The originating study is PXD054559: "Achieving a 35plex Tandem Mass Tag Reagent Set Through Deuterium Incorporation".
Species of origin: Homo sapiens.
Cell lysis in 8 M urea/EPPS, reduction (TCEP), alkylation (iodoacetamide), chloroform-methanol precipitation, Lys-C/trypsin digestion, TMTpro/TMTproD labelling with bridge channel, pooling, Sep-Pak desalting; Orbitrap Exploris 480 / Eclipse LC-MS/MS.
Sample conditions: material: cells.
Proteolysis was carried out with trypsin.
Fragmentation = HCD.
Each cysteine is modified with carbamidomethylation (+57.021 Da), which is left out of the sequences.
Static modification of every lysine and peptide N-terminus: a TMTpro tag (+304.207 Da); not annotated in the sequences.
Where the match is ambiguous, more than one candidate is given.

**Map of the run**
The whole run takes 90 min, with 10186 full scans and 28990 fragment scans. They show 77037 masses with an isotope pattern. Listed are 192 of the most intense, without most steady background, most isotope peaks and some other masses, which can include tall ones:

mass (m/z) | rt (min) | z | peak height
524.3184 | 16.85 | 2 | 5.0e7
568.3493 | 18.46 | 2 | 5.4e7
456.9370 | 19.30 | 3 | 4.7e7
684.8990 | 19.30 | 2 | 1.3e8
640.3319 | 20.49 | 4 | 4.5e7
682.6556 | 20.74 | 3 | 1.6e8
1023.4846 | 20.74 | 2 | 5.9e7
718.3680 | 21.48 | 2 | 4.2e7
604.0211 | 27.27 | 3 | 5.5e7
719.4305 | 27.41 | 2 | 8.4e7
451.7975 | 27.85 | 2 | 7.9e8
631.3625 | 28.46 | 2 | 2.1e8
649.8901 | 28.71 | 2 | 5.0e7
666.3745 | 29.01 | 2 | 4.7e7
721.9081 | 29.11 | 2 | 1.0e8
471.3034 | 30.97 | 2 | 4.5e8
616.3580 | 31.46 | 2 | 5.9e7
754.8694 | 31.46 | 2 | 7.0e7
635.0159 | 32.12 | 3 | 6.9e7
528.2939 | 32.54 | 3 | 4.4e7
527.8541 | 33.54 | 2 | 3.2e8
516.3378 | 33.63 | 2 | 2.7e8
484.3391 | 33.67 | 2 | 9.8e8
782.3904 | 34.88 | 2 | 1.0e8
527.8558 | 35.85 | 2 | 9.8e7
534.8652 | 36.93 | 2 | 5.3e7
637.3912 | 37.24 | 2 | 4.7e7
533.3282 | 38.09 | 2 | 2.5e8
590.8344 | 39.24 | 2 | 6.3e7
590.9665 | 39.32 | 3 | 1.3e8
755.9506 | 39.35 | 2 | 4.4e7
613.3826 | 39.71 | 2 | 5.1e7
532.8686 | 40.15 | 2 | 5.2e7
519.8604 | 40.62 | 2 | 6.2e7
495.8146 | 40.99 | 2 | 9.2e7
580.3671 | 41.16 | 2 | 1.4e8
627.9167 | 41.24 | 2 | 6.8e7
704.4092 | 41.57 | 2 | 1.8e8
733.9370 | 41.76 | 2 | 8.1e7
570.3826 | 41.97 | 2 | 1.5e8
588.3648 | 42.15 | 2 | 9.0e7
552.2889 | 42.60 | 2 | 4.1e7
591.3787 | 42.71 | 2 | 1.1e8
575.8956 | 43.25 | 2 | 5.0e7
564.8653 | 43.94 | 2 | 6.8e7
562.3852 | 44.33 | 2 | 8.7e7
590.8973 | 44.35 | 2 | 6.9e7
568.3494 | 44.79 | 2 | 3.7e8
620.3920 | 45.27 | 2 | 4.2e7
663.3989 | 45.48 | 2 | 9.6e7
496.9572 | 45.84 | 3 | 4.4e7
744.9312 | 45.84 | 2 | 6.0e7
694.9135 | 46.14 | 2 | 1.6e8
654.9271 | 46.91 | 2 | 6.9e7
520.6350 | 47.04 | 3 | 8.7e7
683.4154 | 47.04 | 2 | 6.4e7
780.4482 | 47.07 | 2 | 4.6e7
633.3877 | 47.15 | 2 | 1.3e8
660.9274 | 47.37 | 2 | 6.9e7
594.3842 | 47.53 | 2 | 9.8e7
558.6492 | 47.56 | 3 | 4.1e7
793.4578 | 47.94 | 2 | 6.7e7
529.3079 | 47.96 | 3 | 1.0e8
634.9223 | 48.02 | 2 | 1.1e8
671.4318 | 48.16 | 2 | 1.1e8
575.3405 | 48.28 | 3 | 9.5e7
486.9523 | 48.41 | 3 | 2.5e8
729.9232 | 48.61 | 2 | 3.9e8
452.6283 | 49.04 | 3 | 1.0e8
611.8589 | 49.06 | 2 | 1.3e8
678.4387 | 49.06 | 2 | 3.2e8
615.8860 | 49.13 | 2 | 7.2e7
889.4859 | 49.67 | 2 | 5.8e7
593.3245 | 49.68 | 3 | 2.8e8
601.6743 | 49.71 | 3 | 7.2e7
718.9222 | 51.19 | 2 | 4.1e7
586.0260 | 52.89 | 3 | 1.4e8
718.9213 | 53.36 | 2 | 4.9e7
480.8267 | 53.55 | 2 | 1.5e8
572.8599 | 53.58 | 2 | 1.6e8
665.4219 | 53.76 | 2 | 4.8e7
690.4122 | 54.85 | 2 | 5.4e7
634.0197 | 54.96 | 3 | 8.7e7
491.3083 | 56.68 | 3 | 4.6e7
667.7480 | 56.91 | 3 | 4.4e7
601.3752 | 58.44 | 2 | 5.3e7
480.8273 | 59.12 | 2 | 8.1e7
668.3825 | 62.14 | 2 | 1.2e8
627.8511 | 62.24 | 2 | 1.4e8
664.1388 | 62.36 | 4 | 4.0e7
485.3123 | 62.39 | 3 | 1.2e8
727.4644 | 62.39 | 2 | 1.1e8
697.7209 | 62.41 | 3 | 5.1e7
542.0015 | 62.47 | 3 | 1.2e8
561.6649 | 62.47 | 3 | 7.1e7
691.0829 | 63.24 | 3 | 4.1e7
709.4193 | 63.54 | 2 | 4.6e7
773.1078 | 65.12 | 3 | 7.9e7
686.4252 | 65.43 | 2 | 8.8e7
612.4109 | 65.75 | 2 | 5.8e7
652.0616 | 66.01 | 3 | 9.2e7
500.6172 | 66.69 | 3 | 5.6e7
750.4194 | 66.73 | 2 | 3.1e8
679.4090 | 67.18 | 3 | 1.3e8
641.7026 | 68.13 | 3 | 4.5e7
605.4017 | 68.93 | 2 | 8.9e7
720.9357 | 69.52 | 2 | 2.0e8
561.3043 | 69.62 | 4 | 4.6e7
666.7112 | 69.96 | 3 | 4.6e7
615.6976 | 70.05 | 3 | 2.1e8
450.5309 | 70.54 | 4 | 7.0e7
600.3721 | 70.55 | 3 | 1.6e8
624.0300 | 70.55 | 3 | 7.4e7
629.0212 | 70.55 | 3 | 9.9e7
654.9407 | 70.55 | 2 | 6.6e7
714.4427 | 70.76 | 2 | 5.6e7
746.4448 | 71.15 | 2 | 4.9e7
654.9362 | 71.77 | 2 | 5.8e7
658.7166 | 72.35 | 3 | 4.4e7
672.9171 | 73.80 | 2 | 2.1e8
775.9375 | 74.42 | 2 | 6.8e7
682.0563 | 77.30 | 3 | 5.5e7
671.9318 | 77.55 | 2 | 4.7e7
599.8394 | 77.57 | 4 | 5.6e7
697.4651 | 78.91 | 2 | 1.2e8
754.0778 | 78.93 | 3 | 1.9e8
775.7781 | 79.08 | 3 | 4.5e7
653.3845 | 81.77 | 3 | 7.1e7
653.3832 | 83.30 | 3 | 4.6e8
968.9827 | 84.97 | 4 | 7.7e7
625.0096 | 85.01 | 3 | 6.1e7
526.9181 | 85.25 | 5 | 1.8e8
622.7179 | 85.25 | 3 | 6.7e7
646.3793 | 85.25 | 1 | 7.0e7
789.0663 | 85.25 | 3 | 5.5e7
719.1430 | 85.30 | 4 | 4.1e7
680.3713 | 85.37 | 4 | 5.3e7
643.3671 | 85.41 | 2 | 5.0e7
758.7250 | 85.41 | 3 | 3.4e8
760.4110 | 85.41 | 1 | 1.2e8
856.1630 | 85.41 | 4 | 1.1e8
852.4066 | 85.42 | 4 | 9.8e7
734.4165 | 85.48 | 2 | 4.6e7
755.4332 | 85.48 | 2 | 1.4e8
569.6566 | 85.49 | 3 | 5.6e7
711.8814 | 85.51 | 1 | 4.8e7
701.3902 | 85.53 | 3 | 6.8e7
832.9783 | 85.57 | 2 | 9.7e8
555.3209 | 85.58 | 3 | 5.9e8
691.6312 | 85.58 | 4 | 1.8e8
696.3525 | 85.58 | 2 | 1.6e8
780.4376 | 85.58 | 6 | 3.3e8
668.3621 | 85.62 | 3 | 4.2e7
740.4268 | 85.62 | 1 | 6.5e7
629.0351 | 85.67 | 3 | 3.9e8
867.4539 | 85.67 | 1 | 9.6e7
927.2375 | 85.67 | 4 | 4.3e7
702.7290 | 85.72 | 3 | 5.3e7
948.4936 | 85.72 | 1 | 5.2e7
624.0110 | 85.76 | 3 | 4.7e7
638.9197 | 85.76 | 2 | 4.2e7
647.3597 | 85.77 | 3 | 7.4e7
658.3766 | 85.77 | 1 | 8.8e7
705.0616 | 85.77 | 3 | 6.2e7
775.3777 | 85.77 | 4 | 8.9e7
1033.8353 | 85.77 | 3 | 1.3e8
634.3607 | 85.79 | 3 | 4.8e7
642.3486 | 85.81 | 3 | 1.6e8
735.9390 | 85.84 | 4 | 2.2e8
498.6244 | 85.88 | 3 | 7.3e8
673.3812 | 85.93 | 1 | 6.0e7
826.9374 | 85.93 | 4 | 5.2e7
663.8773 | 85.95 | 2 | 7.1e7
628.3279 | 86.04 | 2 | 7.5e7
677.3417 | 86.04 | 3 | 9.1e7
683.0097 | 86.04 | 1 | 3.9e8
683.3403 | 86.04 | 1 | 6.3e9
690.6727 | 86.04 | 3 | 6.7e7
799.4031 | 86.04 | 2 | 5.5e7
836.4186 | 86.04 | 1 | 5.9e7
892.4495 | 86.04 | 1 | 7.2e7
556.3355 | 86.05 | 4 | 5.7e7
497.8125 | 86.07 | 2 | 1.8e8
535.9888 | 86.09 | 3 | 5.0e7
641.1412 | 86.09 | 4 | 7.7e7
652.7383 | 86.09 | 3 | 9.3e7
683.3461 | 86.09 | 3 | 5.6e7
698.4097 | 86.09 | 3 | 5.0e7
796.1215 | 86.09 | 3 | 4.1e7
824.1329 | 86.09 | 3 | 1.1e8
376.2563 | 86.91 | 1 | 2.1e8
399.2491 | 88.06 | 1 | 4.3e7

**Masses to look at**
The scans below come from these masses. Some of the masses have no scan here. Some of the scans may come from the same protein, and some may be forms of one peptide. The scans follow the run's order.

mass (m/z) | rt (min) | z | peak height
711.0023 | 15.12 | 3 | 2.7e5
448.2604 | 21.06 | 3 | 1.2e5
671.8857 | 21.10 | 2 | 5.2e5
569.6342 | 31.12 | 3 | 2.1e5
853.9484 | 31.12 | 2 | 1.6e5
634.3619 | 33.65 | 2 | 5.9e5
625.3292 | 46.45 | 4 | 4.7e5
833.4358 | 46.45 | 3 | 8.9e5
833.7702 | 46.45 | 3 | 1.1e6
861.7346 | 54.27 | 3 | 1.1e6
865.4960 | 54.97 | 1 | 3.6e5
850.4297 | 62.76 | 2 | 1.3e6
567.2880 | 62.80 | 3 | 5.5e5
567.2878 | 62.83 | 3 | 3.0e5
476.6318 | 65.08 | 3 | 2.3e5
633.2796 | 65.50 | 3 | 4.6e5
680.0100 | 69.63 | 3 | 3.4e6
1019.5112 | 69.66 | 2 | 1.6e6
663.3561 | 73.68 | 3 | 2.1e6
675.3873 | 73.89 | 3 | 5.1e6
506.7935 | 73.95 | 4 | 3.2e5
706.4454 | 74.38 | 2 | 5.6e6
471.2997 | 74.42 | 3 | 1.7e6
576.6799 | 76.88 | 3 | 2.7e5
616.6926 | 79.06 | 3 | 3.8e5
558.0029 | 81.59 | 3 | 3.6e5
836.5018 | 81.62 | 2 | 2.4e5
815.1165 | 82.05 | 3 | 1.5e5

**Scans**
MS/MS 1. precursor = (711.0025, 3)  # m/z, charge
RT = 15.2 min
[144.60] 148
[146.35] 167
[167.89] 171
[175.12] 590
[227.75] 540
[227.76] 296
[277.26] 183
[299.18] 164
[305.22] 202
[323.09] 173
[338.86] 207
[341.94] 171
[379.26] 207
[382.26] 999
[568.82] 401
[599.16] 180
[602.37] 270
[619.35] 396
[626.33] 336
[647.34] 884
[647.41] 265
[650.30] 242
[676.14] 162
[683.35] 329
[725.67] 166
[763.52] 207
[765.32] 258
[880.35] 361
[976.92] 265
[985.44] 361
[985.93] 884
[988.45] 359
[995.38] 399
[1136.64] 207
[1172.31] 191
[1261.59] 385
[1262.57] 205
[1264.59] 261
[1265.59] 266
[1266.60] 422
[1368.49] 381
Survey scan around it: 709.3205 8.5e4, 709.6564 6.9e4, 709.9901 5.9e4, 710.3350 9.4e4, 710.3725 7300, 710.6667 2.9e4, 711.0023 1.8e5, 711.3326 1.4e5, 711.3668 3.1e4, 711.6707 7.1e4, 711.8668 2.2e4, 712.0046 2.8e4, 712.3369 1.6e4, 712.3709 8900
Peak labels:
  175.12 y1
  305.22 tag ion
  382.26 y4++
  568.82 y7++
  626.33 y8++
  647.41 y3-NH3
  650.30 b3
  763.52 y4
  765.32 b4
  880.35 b5
  995.38 b6
  1368.49 b9
Ranked matches:
1) DDDDDDEEDVGKR (prob. 99%)
From: Protein MAK16 homolog (MAK16, Q9BXY0)

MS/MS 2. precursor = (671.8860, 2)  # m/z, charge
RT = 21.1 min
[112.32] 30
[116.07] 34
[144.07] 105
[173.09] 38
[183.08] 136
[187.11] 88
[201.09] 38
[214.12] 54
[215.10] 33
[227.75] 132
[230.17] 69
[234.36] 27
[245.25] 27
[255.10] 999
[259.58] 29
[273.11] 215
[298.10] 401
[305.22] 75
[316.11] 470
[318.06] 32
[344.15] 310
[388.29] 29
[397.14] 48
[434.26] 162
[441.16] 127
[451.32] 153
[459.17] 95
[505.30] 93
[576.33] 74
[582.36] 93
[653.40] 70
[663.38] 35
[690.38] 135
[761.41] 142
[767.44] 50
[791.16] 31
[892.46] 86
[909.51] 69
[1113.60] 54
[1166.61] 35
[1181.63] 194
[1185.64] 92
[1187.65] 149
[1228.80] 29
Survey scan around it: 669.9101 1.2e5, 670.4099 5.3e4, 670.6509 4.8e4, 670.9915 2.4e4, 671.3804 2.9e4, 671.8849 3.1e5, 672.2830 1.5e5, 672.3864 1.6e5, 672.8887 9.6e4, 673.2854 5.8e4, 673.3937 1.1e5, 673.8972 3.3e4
Peak labels:
  305.22 tag ion
  434.26 b1
  451.32 y1
  505.30 b2
  576.33 b3
  582.36 y2
  653.40 y3
  663.38 precursor-NH3++
  690.38 b4
  761.41 b5
  767.44 y4
  892.46 b6
  909.51 y6
Ranked matches:
1) EAANAMK (prob. 99%)
From: Long-chain-fatty-acid--CoA ligase 4 (ACSL4, O60488)

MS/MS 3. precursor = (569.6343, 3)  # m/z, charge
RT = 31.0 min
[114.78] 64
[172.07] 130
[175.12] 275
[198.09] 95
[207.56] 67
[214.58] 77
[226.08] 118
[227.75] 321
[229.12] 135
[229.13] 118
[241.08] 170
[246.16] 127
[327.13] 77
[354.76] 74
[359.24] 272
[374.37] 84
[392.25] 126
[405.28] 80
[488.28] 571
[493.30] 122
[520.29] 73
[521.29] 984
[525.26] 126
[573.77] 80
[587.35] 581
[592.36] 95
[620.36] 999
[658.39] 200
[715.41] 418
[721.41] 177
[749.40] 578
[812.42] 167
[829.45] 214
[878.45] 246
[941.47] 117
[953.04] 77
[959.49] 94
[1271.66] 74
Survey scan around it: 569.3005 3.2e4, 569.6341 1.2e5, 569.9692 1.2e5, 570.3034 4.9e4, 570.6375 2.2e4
Peak labels:
  172.07 internal NG
  175.12 y1
  229.12 internal EV
  229.13 y2-NH3
  246.16 y2
  359.24 y3
  392.25 b1
  488.28 y4
  493.30 a2
  521.29 b2
  587.35 y5
  592.36 a3
  620.36 b3
  658.39 y6
  715.41 y7
  721.41 a4
  749.40 b4
  812.42 y8-NH3
  829.45 y8
  878.45 b5
  941.47 y9-NH3
Ranked matches:
1) SEVEENGAVEIAR (prob. 99%)
From: cAMP-dependent protein kinase type II-beta regulatory subunit (PRKAR2B, P31323)

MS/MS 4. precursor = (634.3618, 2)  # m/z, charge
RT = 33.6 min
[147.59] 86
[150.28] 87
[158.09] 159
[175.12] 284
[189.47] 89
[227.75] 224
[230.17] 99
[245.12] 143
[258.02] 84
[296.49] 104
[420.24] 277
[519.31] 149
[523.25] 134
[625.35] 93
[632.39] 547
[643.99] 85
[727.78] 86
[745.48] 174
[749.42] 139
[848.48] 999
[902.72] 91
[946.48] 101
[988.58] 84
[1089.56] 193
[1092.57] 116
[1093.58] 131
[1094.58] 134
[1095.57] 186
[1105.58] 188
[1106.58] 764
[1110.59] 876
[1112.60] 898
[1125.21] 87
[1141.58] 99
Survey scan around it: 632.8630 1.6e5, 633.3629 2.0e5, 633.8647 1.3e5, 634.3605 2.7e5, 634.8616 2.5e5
Peak labels:
  158.09 y1-NH3
  175.12 y1
  245.12 y2-NH3
  420.24 b1
  519.31 b2
  523.25 y5
  625.35 precursor-H2O++
  632.39 b3
  745.48 b4
  749.42 y7
  848.48 y8
Ranked matches:
1) DVLLSSSSR (prob. 99%)
From: Zinc finger protein 281 (ZNF281, Q9Y2X9)

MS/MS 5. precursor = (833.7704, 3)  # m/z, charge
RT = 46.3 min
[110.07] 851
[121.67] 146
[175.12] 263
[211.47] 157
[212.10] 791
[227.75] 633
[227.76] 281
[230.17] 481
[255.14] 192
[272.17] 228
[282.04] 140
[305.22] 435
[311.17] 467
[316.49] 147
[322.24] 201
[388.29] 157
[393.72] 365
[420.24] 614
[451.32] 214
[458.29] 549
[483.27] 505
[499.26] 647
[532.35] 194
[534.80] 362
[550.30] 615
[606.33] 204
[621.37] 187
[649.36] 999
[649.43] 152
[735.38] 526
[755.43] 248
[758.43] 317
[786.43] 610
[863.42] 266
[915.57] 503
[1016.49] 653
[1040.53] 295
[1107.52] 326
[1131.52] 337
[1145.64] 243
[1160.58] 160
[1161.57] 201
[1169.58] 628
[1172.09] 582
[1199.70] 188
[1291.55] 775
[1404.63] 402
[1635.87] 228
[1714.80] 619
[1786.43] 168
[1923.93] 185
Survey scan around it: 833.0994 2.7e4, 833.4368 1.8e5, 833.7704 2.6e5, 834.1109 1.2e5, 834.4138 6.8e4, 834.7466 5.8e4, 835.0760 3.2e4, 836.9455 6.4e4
Peak labels:
  175.12 y1
  255.14 y2-NH3
  272.17 y2
  305.22 tag ion
  420.24 b1
  458.29 y5++
  483.27 y4
  606.33 b2
  863.42 b4
  915.57 y5
  1635.87 y12
Ranked matches:
1) DWQEGGYTINDKPNPR isolated at M+1 (prob. 90%)
From: Long-chain-fatty-acid--CoA ligase 4 (ACSL4, O60488)

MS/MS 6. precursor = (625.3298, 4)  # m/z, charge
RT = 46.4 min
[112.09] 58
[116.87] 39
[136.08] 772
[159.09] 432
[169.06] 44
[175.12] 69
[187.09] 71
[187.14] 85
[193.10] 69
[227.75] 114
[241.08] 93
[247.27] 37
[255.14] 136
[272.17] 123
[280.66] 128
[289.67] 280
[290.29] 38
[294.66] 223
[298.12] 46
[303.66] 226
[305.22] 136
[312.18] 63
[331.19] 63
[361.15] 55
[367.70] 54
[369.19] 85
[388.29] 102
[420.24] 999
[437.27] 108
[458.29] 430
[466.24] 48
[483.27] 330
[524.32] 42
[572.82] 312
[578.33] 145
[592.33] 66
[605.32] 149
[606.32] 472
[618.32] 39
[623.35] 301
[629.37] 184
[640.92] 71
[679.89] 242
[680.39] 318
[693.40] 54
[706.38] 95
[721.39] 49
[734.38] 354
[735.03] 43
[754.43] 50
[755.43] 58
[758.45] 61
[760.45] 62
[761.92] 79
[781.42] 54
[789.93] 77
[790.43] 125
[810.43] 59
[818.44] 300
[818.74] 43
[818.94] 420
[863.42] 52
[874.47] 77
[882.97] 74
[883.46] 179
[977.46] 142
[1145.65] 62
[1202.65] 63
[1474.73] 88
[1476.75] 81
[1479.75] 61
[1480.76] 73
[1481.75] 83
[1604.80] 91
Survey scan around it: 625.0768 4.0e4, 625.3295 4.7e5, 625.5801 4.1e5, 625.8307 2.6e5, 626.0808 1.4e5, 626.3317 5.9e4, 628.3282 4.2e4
Peak labels:
  112.09 R-NH3 immonium
  136.08 Y immonium
  159.09 W immonium
  175.12 y1
  255.14 y2-NH3
  272.17 y2
  305.22 tag ion
  369.19 y3-NH3
  420.24 b1
  458.29 y5++
  466.24 y4-NH3
  483.27 y4
  572.82 y7++
  578.33 a2
  606.32 b2
  629.37 y8++
  679.89 y9++
  680.39 y9++ isotope
  706.38 a3
  734.38 b3
  781.42 y11-NH3++
  789.93 y11++
  790.43 y11++ isotope
  818.44 y12++
  818.94 y12++ isotope
  863.42 b4
  882.97 y13++
  977.46 b6
Ranked matches:
1) DWQEGGYTINDKPNPR (prob. 99%)
From: Long-chain-fatty-acid--CoA ligase 4 (ACSL4, O60488)

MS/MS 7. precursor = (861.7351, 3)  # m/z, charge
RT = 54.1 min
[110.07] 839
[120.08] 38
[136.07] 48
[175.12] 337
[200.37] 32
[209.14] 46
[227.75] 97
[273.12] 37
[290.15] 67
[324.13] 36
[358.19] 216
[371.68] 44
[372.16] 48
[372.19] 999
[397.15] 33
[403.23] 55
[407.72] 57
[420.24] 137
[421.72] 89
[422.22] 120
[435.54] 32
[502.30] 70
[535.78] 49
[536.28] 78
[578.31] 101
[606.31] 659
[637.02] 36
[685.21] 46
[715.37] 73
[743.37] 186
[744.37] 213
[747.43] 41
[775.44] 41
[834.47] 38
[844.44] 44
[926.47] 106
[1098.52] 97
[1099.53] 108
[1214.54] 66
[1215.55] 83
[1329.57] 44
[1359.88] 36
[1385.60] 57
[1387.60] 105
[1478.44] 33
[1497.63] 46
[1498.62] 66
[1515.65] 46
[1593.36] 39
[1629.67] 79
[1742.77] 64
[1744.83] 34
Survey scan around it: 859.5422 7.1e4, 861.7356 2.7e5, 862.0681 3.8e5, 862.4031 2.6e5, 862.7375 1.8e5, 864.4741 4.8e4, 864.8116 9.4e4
Peak labels:
  110.07 H immonium
  120.08 F immonium
  136.07 Y immonium
  175.12 y1
  273.12 y2-NH3
  290.15 y2
  324.13 internal GEH
  372.19 b4++
  403.23 y3
  420.24 b1
  421.72 b5++
  502.30 y4
  535.78 b7++
  578.31 a3
  606.31 b3
  715.37 a4
  743.37 b4
  926.47 y7
  1098.52 y9
  1099.53 y9 isotope
  1385.60 y12
Ranked matches:
1) DGEHVIDQGDDGDNFYVIDR (prob. 99%)
From: cAMP-dependent protein kinase type II-beta regulatory subunit (PRKAR2B, P31323)

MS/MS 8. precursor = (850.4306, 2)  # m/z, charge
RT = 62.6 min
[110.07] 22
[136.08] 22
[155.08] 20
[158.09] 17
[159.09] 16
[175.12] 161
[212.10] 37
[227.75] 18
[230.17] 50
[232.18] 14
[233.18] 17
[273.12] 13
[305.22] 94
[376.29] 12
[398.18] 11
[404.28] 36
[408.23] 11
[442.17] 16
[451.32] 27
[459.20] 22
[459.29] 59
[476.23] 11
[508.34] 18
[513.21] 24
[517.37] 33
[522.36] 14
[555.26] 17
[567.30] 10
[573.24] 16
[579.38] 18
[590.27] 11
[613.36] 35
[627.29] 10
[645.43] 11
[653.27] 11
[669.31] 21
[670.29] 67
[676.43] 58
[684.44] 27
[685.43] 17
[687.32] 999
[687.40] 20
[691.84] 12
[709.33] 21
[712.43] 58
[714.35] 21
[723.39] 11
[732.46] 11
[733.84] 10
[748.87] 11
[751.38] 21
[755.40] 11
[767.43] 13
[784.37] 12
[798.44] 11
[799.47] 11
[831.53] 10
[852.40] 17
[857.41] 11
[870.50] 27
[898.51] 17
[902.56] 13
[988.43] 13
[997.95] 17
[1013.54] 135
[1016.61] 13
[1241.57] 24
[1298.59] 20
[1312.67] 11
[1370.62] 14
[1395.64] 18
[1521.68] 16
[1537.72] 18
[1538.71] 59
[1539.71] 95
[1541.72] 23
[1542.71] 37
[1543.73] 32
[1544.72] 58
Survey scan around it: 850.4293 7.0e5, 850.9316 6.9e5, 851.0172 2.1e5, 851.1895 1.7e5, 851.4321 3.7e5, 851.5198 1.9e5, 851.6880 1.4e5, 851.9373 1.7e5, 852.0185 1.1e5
Peak labels:
  155.08 internal GP
  158.09 y1-NH3
  159.09 W immonium
  175.12 y1
  212.10 internal PN
  273.12 y2-NH3
  305.22 tag ion
  398.18 internal PNW
  459.20 y3-NH3
  459.29 b2
  476.23 y3
  513.21 internal WDPN
  555.26 internal PGVWD
  573.24 y4-NH3
  590.27 y4
  613.36 b4
  669.31 y5-H2O
  670.29 y5-NH3
  684.44 a5
  687.32 y5
  712.43 b5
  898.51 b6
  988.43 y7
  1013.54 b7
  1241.57 y10
  1298.59 y11
Ranked matches:
1) PGPGVWDPNWDR (prob. 99%)
From: Serine/threonine-protein phosphatase PGAM5, mitochondrial (PGAM5, Q96HS1)

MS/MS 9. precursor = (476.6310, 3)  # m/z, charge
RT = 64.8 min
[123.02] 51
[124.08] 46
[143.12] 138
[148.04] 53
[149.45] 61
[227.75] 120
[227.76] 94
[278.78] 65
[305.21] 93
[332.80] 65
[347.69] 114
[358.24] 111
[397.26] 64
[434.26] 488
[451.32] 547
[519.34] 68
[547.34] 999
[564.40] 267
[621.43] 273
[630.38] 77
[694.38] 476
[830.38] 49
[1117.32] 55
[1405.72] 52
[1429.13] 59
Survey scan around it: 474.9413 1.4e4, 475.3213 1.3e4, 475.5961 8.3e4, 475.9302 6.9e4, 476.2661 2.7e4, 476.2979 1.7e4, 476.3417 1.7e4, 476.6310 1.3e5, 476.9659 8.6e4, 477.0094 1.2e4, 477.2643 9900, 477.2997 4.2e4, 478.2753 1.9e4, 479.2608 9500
Peak labels:
  305.21 tag ion
  434.26 b1
  451.32 y1
  519.34 a2
  547.34 b2
  564.40 y2
  621.43 y3
  630.38 b3-CH4SO
  694.38 b3
Ranked matches:
1) EIM(+15.99)LGLK (prob. 99%)
From: Glutamine--fructose-6-phosphate aminotransferase [isomerizing] 1 (GFPT1, Q06210)

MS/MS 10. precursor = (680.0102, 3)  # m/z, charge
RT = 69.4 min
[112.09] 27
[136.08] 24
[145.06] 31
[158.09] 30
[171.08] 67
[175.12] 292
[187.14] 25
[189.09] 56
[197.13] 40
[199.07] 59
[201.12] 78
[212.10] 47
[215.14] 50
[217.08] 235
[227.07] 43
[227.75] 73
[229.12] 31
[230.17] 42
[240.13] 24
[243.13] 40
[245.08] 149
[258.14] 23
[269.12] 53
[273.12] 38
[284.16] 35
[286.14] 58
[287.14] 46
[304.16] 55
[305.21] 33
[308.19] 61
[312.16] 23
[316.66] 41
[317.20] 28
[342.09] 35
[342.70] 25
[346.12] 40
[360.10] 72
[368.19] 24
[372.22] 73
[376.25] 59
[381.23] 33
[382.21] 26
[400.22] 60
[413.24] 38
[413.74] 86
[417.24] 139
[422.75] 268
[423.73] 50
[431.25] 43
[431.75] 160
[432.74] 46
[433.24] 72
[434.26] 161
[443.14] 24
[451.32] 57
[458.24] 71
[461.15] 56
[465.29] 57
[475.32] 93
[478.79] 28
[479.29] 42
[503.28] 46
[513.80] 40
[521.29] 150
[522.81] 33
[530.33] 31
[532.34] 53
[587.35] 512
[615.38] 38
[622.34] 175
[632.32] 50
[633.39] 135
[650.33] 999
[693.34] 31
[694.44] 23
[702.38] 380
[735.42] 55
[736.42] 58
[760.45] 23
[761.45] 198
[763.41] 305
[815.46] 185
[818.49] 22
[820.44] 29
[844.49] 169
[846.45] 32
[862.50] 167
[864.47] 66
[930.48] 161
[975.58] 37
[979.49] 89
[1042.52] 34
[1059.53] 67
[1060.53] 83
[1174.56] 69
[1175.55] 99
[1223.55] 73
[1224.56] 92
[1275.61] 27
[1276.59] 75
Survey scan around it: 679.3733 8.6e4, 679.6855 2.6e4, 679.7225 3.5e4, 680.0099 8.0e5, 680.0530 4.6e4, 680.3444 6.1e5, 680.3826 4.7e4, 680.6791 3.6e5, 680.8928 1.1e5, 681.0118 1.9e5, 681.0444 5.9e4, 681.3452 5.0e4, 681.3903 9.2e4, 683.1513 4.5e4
Peak labels:
  112.09 R-NH3 immonium
  158.09 y1-NH3
  175.12 y1
  187.14 internal IT-CO
  189.09 internal SE-CO
  197.13 internal IT-H2O
  199.07 internal SE-H2O
  201.12 internal DI-CO
  215.14 internal IT
  217.08 internal SE
  227.07 internal DE-H2O
  229.12 internal DI
  243.13 internal EI
  245.08 internal DE
  286.14 internal IDG
  287.14 y2-NH3
  304.16 y2
  305.21 tag ion
  342.09 internal DED-H2O
  346.12 internal TDE
  360.10 internal DED
  400.22 y3-NH3
  413.24 internal GILE
  417.24 y3
  434.26 b1
  461.15 internal TDED
  503.28 b2-H2O
  521.29 b2
  530.33 y4
  587.35 y5
  622.34 a3
  632.32 b3-H2O
  650.33 b3
  702.38 y6
  735.42 a4
  763.41 b4
  815.46 y7
  846.45 b5-H2O
  864.47 b5
  930.48 y8
  979.49 b6
  1042.52 y9-NH3
  1059.53 y9
  1060.53 y9 isotope
  1174.56 y10
  1223.55 b8
  1224.56 b8 isotope
  1275.61 y11
Ranked matches:
1) ESEITDEDIDGILER (prob. 99%)
From: SWI/SNF-related matrix-associated actin-dependent regulator of chromatin subfamily A member 5 (SMARCA5, O60264)

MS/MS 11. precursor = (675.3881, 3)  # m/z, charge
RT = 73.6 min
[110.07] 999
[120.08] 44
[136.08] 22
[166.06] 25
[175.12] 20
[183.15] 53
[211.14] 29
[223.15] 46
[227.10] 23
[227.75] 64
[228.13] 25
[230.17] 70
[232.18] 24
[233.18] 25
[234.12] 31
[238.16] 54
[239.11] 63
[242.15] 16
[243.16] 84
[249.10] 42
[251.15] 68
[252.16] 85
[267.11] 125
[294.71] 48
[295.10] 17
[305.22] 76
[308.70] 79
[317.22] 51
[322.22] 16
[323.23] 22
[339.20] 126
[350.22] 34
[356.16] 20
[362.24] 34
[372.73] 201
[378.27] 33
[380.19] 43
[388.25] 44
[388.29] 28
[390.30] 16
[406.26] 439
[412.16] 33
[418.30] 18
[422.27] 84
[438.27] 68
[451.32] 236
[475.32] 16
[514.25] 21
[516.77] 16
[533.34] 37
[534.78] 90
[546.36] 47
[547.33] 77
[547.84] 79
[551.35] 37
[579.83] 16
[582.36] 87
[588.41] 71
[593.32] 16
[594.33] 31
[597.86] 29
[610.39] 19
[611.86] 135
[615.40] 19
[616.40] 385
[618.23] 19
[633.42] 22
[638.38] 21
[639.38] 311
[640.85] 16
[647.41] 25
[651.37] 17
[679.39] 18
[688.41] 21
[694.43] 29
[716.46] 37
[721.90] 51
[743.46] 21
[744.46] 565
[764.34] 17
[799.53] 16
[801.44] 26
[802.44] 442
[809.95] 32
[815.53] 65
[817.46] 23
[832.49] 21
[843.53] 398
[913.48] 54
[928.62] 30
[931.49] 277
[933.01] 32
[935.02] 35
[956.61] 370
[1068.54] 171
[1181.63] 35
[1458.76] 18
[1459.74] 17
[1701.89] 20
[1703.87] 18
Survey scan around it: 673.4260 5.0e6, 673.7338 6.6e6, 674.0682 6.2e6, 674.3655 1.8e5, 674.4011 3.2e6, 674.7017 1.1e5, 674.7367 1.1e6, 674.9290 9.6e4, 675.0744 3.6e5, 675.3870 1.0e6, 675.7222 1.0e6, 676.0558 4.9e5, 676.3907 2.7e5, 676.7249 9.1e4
Peak labels:
  110.07 H immonium
  136.08 Y immonium
  183.15 internal PI-CO
  211.14 internal PI
  223.15 internal LH-CO
  228.13 internal QV
  239.11 internal HE-CO
  242.15 internal IQ
  249.10 internal HE-H2O
  251.15 internal LH
  267.11 internal HE
  305.22 tag ion
  339.20 internal PIQ
  350.22 internal VLH
  378.27 a1
  380.19 internal LHE
  406.26 b1
  438.27 internal PIQV
  451.32 y1
  475.32 a2
  534.78 y6++
  547.33 b7++
  547.84 b7++ isotope
  551.35 internal PIQVL
  582.36 y2
  588.41 a3
  611.86 b8++
  616.40 b3
  639.38 y3
  640.85 y8++
  688.41 internal PIQVLH
  716.46 a4
  721.90 b10++
  744.46 b4
  801.44 y11-NH3++
  802.44 y4
  809.95 y11++
  815.53 a5
  843.53 b5
  913.48 y5-H2O
  928.62 a6
  931.49 y5
  956.61 b6
  1068.54 y6
  1181.63 y7
Ranked matches:
1) TPIQVLHEYGMK (prob. 99%)
From: Interferon-inducible double-stranded RNA-dependent protein kinase activator A (PRKRA, O75569)

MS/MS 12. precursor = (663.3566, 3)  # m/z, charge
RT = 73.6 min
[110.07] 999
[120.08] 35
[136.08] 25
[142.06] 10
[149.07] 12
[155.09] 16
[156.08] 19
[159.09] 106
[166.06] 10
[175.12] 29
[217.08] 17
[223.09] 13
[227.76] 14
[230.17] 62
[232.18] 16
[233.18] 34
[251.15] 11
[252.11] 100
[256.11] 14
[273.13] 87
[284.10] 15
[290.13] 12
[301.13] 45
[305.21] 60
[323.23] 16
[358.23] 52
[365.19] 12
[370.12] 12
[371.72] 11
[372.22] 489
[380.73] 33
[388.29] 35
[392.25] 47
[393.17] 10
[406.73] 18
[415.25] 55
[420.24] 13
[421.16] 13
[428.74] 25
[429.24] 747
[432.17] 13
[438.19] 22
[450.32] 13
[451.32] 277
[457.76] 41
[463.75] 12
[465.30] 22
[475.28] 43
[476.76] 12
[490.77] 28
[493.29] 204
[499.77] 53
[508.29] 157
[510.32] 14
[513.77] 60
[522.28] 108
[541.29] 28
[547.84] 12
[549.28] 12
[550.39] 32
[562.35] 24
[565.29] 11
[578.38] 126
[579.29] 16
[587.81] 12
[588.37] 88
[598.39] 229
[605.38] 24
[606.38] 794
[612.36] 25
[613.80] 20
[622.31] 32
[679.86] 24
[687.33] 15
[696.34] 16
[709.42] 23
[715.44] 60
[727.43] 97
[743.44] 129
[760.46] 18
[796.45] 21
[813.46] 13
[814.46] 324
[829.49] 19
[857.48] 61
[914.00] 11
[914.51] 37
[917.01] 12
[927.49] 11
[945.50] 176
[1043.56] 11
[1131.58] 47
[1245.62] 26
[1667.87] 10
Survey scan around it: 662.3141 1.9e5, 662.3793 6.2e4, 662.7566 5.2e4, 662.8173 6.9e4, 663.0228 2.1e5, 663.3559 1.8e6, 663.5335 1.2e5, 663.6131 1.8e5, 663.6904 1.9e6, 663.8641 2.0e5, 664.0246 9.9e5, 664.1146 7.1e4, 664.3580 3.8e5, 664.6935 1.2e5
Peak labels:
  110.07 H immonium
  120.08 F immonium
  159.09 W immonium
  217.08 internal SE
  251.15 internal LH
  252.11 internal HN
  273.13 internal NW-CO
  301.13 internal NW
  305.21 tag ion
  365.19 internal LHN
  372.22 b4++
  392.25 b1
  420.24 b5-H2O++
  429.24 b5++
  432.17 internal NWM
  438.19 internal HNW
  451.32 y1
  465.30 a2
  475.28 b2-H2O
  493.29 b2
  513.77 b6-NH3++
  522.28 b6++
  578.38 a3
  579.29 b7-NH3++
  587.81 b7++
  588.37 b3-H2O
  598.39 y2
  606.38 b3
  622.31 b8-H2O++
  687.33 b9-NH3++
  709.42 y3-H2O
  715.44 a4
  727.43 y3
  743.44 b4
  796.45 y4-H2O
  814.46 y4
  829.49 a5
  857.48 b5
  927.49 y5-H2O
  945.50 y5
  1043.56 b6
  1131.58 y6
  1245.62 y7
Ranked matches:
1) STLHNWMSEFK (prob. 99%)
From: SWI/SNF-related matrix-associated actin-dependent regulator of chromatin subfamily A member 5 (SMARCA5, O60264)

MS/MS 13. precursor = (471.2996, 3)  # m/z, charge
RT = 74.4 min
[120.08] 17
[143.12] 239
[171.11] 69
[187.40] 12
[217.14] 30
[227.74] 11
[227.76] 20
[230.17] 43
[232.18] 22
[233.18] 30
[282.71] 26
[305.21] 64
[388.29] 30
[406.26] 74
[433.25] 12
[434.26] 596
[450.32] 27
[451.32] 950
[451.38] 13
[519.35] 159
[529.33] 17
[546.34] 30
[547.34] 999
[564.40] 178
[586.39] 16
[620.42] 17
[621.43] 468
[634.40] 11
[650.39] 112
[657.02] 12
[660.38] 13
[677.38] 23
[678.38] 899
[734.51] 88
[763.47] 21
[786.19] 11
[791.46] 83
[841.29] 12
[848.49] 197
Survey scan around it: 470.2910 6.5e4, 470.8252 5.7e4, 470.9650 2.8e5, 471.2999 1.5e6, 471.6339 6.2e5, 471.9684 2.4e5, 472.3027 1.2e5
Compared with scan 9, the neutral mass is about 15.99 Da lighter. Recurring here: that scan's b1, b2, y1, y2 and y3. Moved by the same mass: that scan's b3 to 678.38.
Peak labels:
  143.12 internal LG-CO
  171.11 internal LG
  282.71 y2++
  305.21 tag ion
  406.26 a1
  434.26 b1
  451.32 y1
  519.35 a2
  529.33 b2-H2O
  547.34 b2
  564.40 y2
  621.43 y3
  650.39 a3
  660.38 b3-H2O
  678.38 b3
  734.51 y4
  763.47 a4
  791.46 b4
  848.49 b5
Ranked matches:
1) EIMLGLK (prob. 99%)
From: Glutamine--fructose-6-phosphate aminotransferase [isomerizing] 1 (GFPT1, Q06210)

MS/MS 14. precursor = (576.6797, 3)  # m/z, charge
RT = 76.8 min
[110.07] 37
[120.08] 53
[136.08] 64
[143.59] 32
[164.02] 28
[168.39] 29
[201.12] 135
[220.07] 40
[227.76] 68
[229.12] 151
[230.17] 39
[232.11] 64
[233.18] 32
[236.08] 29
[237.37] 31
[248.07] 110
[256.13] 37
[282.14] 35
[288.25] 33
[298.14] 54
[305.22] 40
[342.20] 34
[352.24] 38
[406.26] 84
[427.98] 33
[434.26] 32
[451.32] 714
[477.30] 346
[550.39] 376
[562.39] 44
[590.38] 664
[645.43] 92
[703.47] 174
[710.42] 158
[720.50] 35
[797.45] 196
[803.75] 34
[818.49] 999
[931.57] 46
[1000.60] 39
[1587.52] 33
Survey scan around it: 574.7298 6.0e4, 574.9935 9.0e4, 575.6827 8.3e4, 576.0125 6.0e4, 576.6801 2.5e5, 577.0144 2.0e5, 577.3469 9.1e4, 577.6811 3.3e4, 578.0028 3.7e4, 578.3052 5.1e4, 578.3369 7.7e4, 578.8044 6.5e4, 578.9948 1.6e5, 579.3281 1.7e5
Peak labels:
  201.12 internal IS
  220.07 internal SC-CO
  229.12 internal LD
  248.07 internal SC
  305.22 tag ion
  342.20 internal LLD
  406.26 b1
  451.32 y1
  477.30 b2
  550.39 y2
  562.39 a3
  590.38 b3
  703.47 b4
  710.42 y3
  797.45 y4
  818.49 b5
  931.57 b6
  1000.60 b7-H2O
Ranked matches:
1) TALLDISCVK (prob. 99%)
From: Long-chain-fatty-acid--CoA ligase 4 (ACSL4, O60488)

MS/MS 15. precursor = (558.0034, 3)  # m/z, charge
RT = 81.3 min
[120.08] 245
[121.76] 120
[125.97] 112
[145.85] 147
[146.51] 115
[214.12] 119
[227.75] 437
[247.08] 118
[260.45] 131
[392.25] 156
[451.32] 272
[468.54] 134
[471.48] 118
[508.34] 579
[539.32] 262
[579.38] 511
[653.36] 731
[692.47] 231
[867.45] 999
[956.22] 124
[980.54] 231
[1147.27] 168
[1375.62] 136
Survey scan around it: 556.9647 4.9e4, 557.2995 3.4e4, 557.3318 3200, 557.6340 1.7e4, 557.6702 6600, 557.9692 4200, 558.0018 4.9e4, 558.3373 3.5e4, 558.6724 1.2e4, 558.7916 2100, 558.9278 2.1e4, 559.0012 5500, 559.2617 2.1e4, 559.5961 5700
Peak labels:
  120.08 F immonium
  214.12 internal NV
  392.25 b1
  451.32 y1
  508.34 y2
  539.32 b2
  579.38 y3
  653.36 b3
  692.47 y4
  867.45 b5
  980.54 b6
Ranked matches:
1) SFNVDLLAGK (prob. 99%)
From: Isoform 2 of Galectin-8 (LGALS8, O00214-2) (or a close relative)

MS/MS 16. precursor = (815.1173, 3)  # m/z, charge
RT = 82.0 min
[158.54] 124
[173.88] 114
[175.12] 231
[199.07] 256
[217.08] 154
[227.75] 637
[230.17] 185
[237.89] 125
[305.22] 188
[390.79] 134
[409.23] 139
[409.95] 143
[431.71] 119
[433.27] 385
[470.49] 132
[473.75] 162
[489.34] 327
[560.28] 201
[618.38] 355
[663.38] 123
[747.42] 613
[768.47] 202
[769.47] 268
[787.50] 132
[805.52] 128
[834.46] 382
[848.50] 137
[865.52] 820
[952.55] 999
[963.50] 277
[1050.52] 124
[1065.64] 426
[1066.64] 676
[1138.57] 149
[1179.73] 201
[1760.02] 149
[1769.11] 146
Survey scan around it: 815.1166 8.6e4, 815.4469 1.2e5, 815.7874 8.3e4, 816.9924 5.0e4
Peak labels:
  175.12 y1
  199.07 internal ES-H2O
  217.08 internal ES
  305.22 tag ion
  433.27 y8++
  489.34 b2
  618.38 b3
  747.42 b4
  768.47 y7
  834.46 b5
  848.50 y8-NH3
  865.52 y8
  952.55 y9
  963.50 b6
  1050.52 b7
  1065.64 y10
Ranked matches:
1) ALEESESSQLISPPLAQAIR (prob. 99%)
From: Lamina-associated polypeptide 2, isoform alpha (TMPO, P42166)

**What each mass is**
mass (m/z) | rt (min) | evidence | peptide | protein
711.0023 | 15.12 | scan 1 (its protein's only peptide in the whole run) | DDDDDDEEDVGKR | MAK16 (rests on one peptide)
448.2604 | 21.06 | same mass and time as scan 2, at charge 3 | EAANAMK | ACSL4
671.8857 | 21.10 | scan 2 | EAANAMK | ACSL4
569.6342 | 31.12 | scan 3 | SEVEENGAVEIAR | PRKAR2B
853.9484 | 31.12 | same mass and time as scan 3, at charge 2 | SEVEENGAVEIAR | PRKAR2B
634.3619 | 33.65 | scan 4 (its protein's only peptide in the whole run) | DVLLSSSSR | ZNF281 (rests on one peptide)
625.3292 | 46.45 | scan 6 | DWQEGGYTINDKPNPR | ACSL4
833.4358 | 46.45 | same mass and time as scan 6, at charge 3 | DWQEGGYTINDKPNPR | ACSL4
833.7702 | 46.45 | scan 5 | DWQEGGYTINDKPNPR isolated at M+1 | ACSL4
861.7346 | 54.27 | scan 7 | DGEHVIDQGDDGDNFYVIDR | PRKAR2B
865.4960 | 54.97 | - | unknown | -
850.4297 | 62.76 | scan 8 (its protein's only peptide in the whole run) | PGPGVWDPNWDR | PGAM5 (rests on one peptide)
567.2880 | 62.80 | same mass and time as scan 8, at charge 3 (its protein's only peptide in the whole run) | PGPGVWDPNWDR | PGAM5 (rests on one peptide)
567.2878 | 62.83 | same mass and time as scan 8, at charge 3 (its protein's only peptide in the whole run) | PGPGVWDPNWDR | PGAM5 (rests on one peptide)
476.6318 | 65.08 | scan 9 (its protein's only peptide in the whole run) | EIM(+15.99)LGLK | GFPT1 (rests on one peptide)
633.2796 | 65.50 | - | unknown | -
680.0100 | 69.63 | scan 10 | ESEITDEDIDGILER | SMARCA5
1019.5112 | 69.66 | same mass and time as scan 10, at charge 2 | ESEITDEDIDGILER | SMARCA5
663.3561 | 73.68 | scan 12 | STLHNWMSEFK | SMARCA5
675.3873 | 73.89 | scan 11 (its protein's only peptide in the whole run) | TPIQVLHEYGMK | PRKRA (rests on one peptide)
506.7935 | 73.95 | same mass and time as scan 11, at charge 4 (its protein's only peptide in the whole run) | TPIQVLHEYGMK | PRKRA (rests on one peptide)
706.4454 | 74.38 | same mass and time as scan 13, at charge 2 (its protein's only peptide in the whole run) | EIMLGLK | GFPT1 (rests on one peptide)
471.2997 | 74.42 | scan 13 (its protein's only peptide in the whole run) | EIMLGLK | GFPT1 (rests on one peptide)
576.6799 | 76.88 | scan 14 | TALLDISCVK | ACSL4
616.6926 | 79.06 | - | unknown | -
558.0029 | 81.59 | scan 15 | SFNVDLLAGK | LGALS8 (or a close relative)
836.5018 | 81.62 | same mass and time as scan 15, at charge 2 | SFNVDLLAGK | LGALS8 (or a close relative)
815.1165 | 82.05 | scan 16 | ALEESESSQLISPPLAQAIR | TMPO

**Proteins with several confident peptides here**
- Scans 2, 5, 6 and 14: 3 peptides of Long-chain-fatty-acid--CoA ligase 4 (ACSL4, O60488). These scans cover residues 214-223, 501-516 and 655-661 of its 711 residues.
- Scans 3 and 7: 2 peptides of cAMP-dependent protein kinase type II-beta regulatory subunit (PRKAR2B, P31323). These scans cover residues 177-196 and 331-343 of its 418 residues.
- Scans 10 and 12: 2 peptides of SWI/SNF-related matrix-associated actin-dependent regulator of chromatin subfamily A member 5 (SMARCA5, O60264). These scans cover residues 239-249 and 666-680 of its 1052 residues.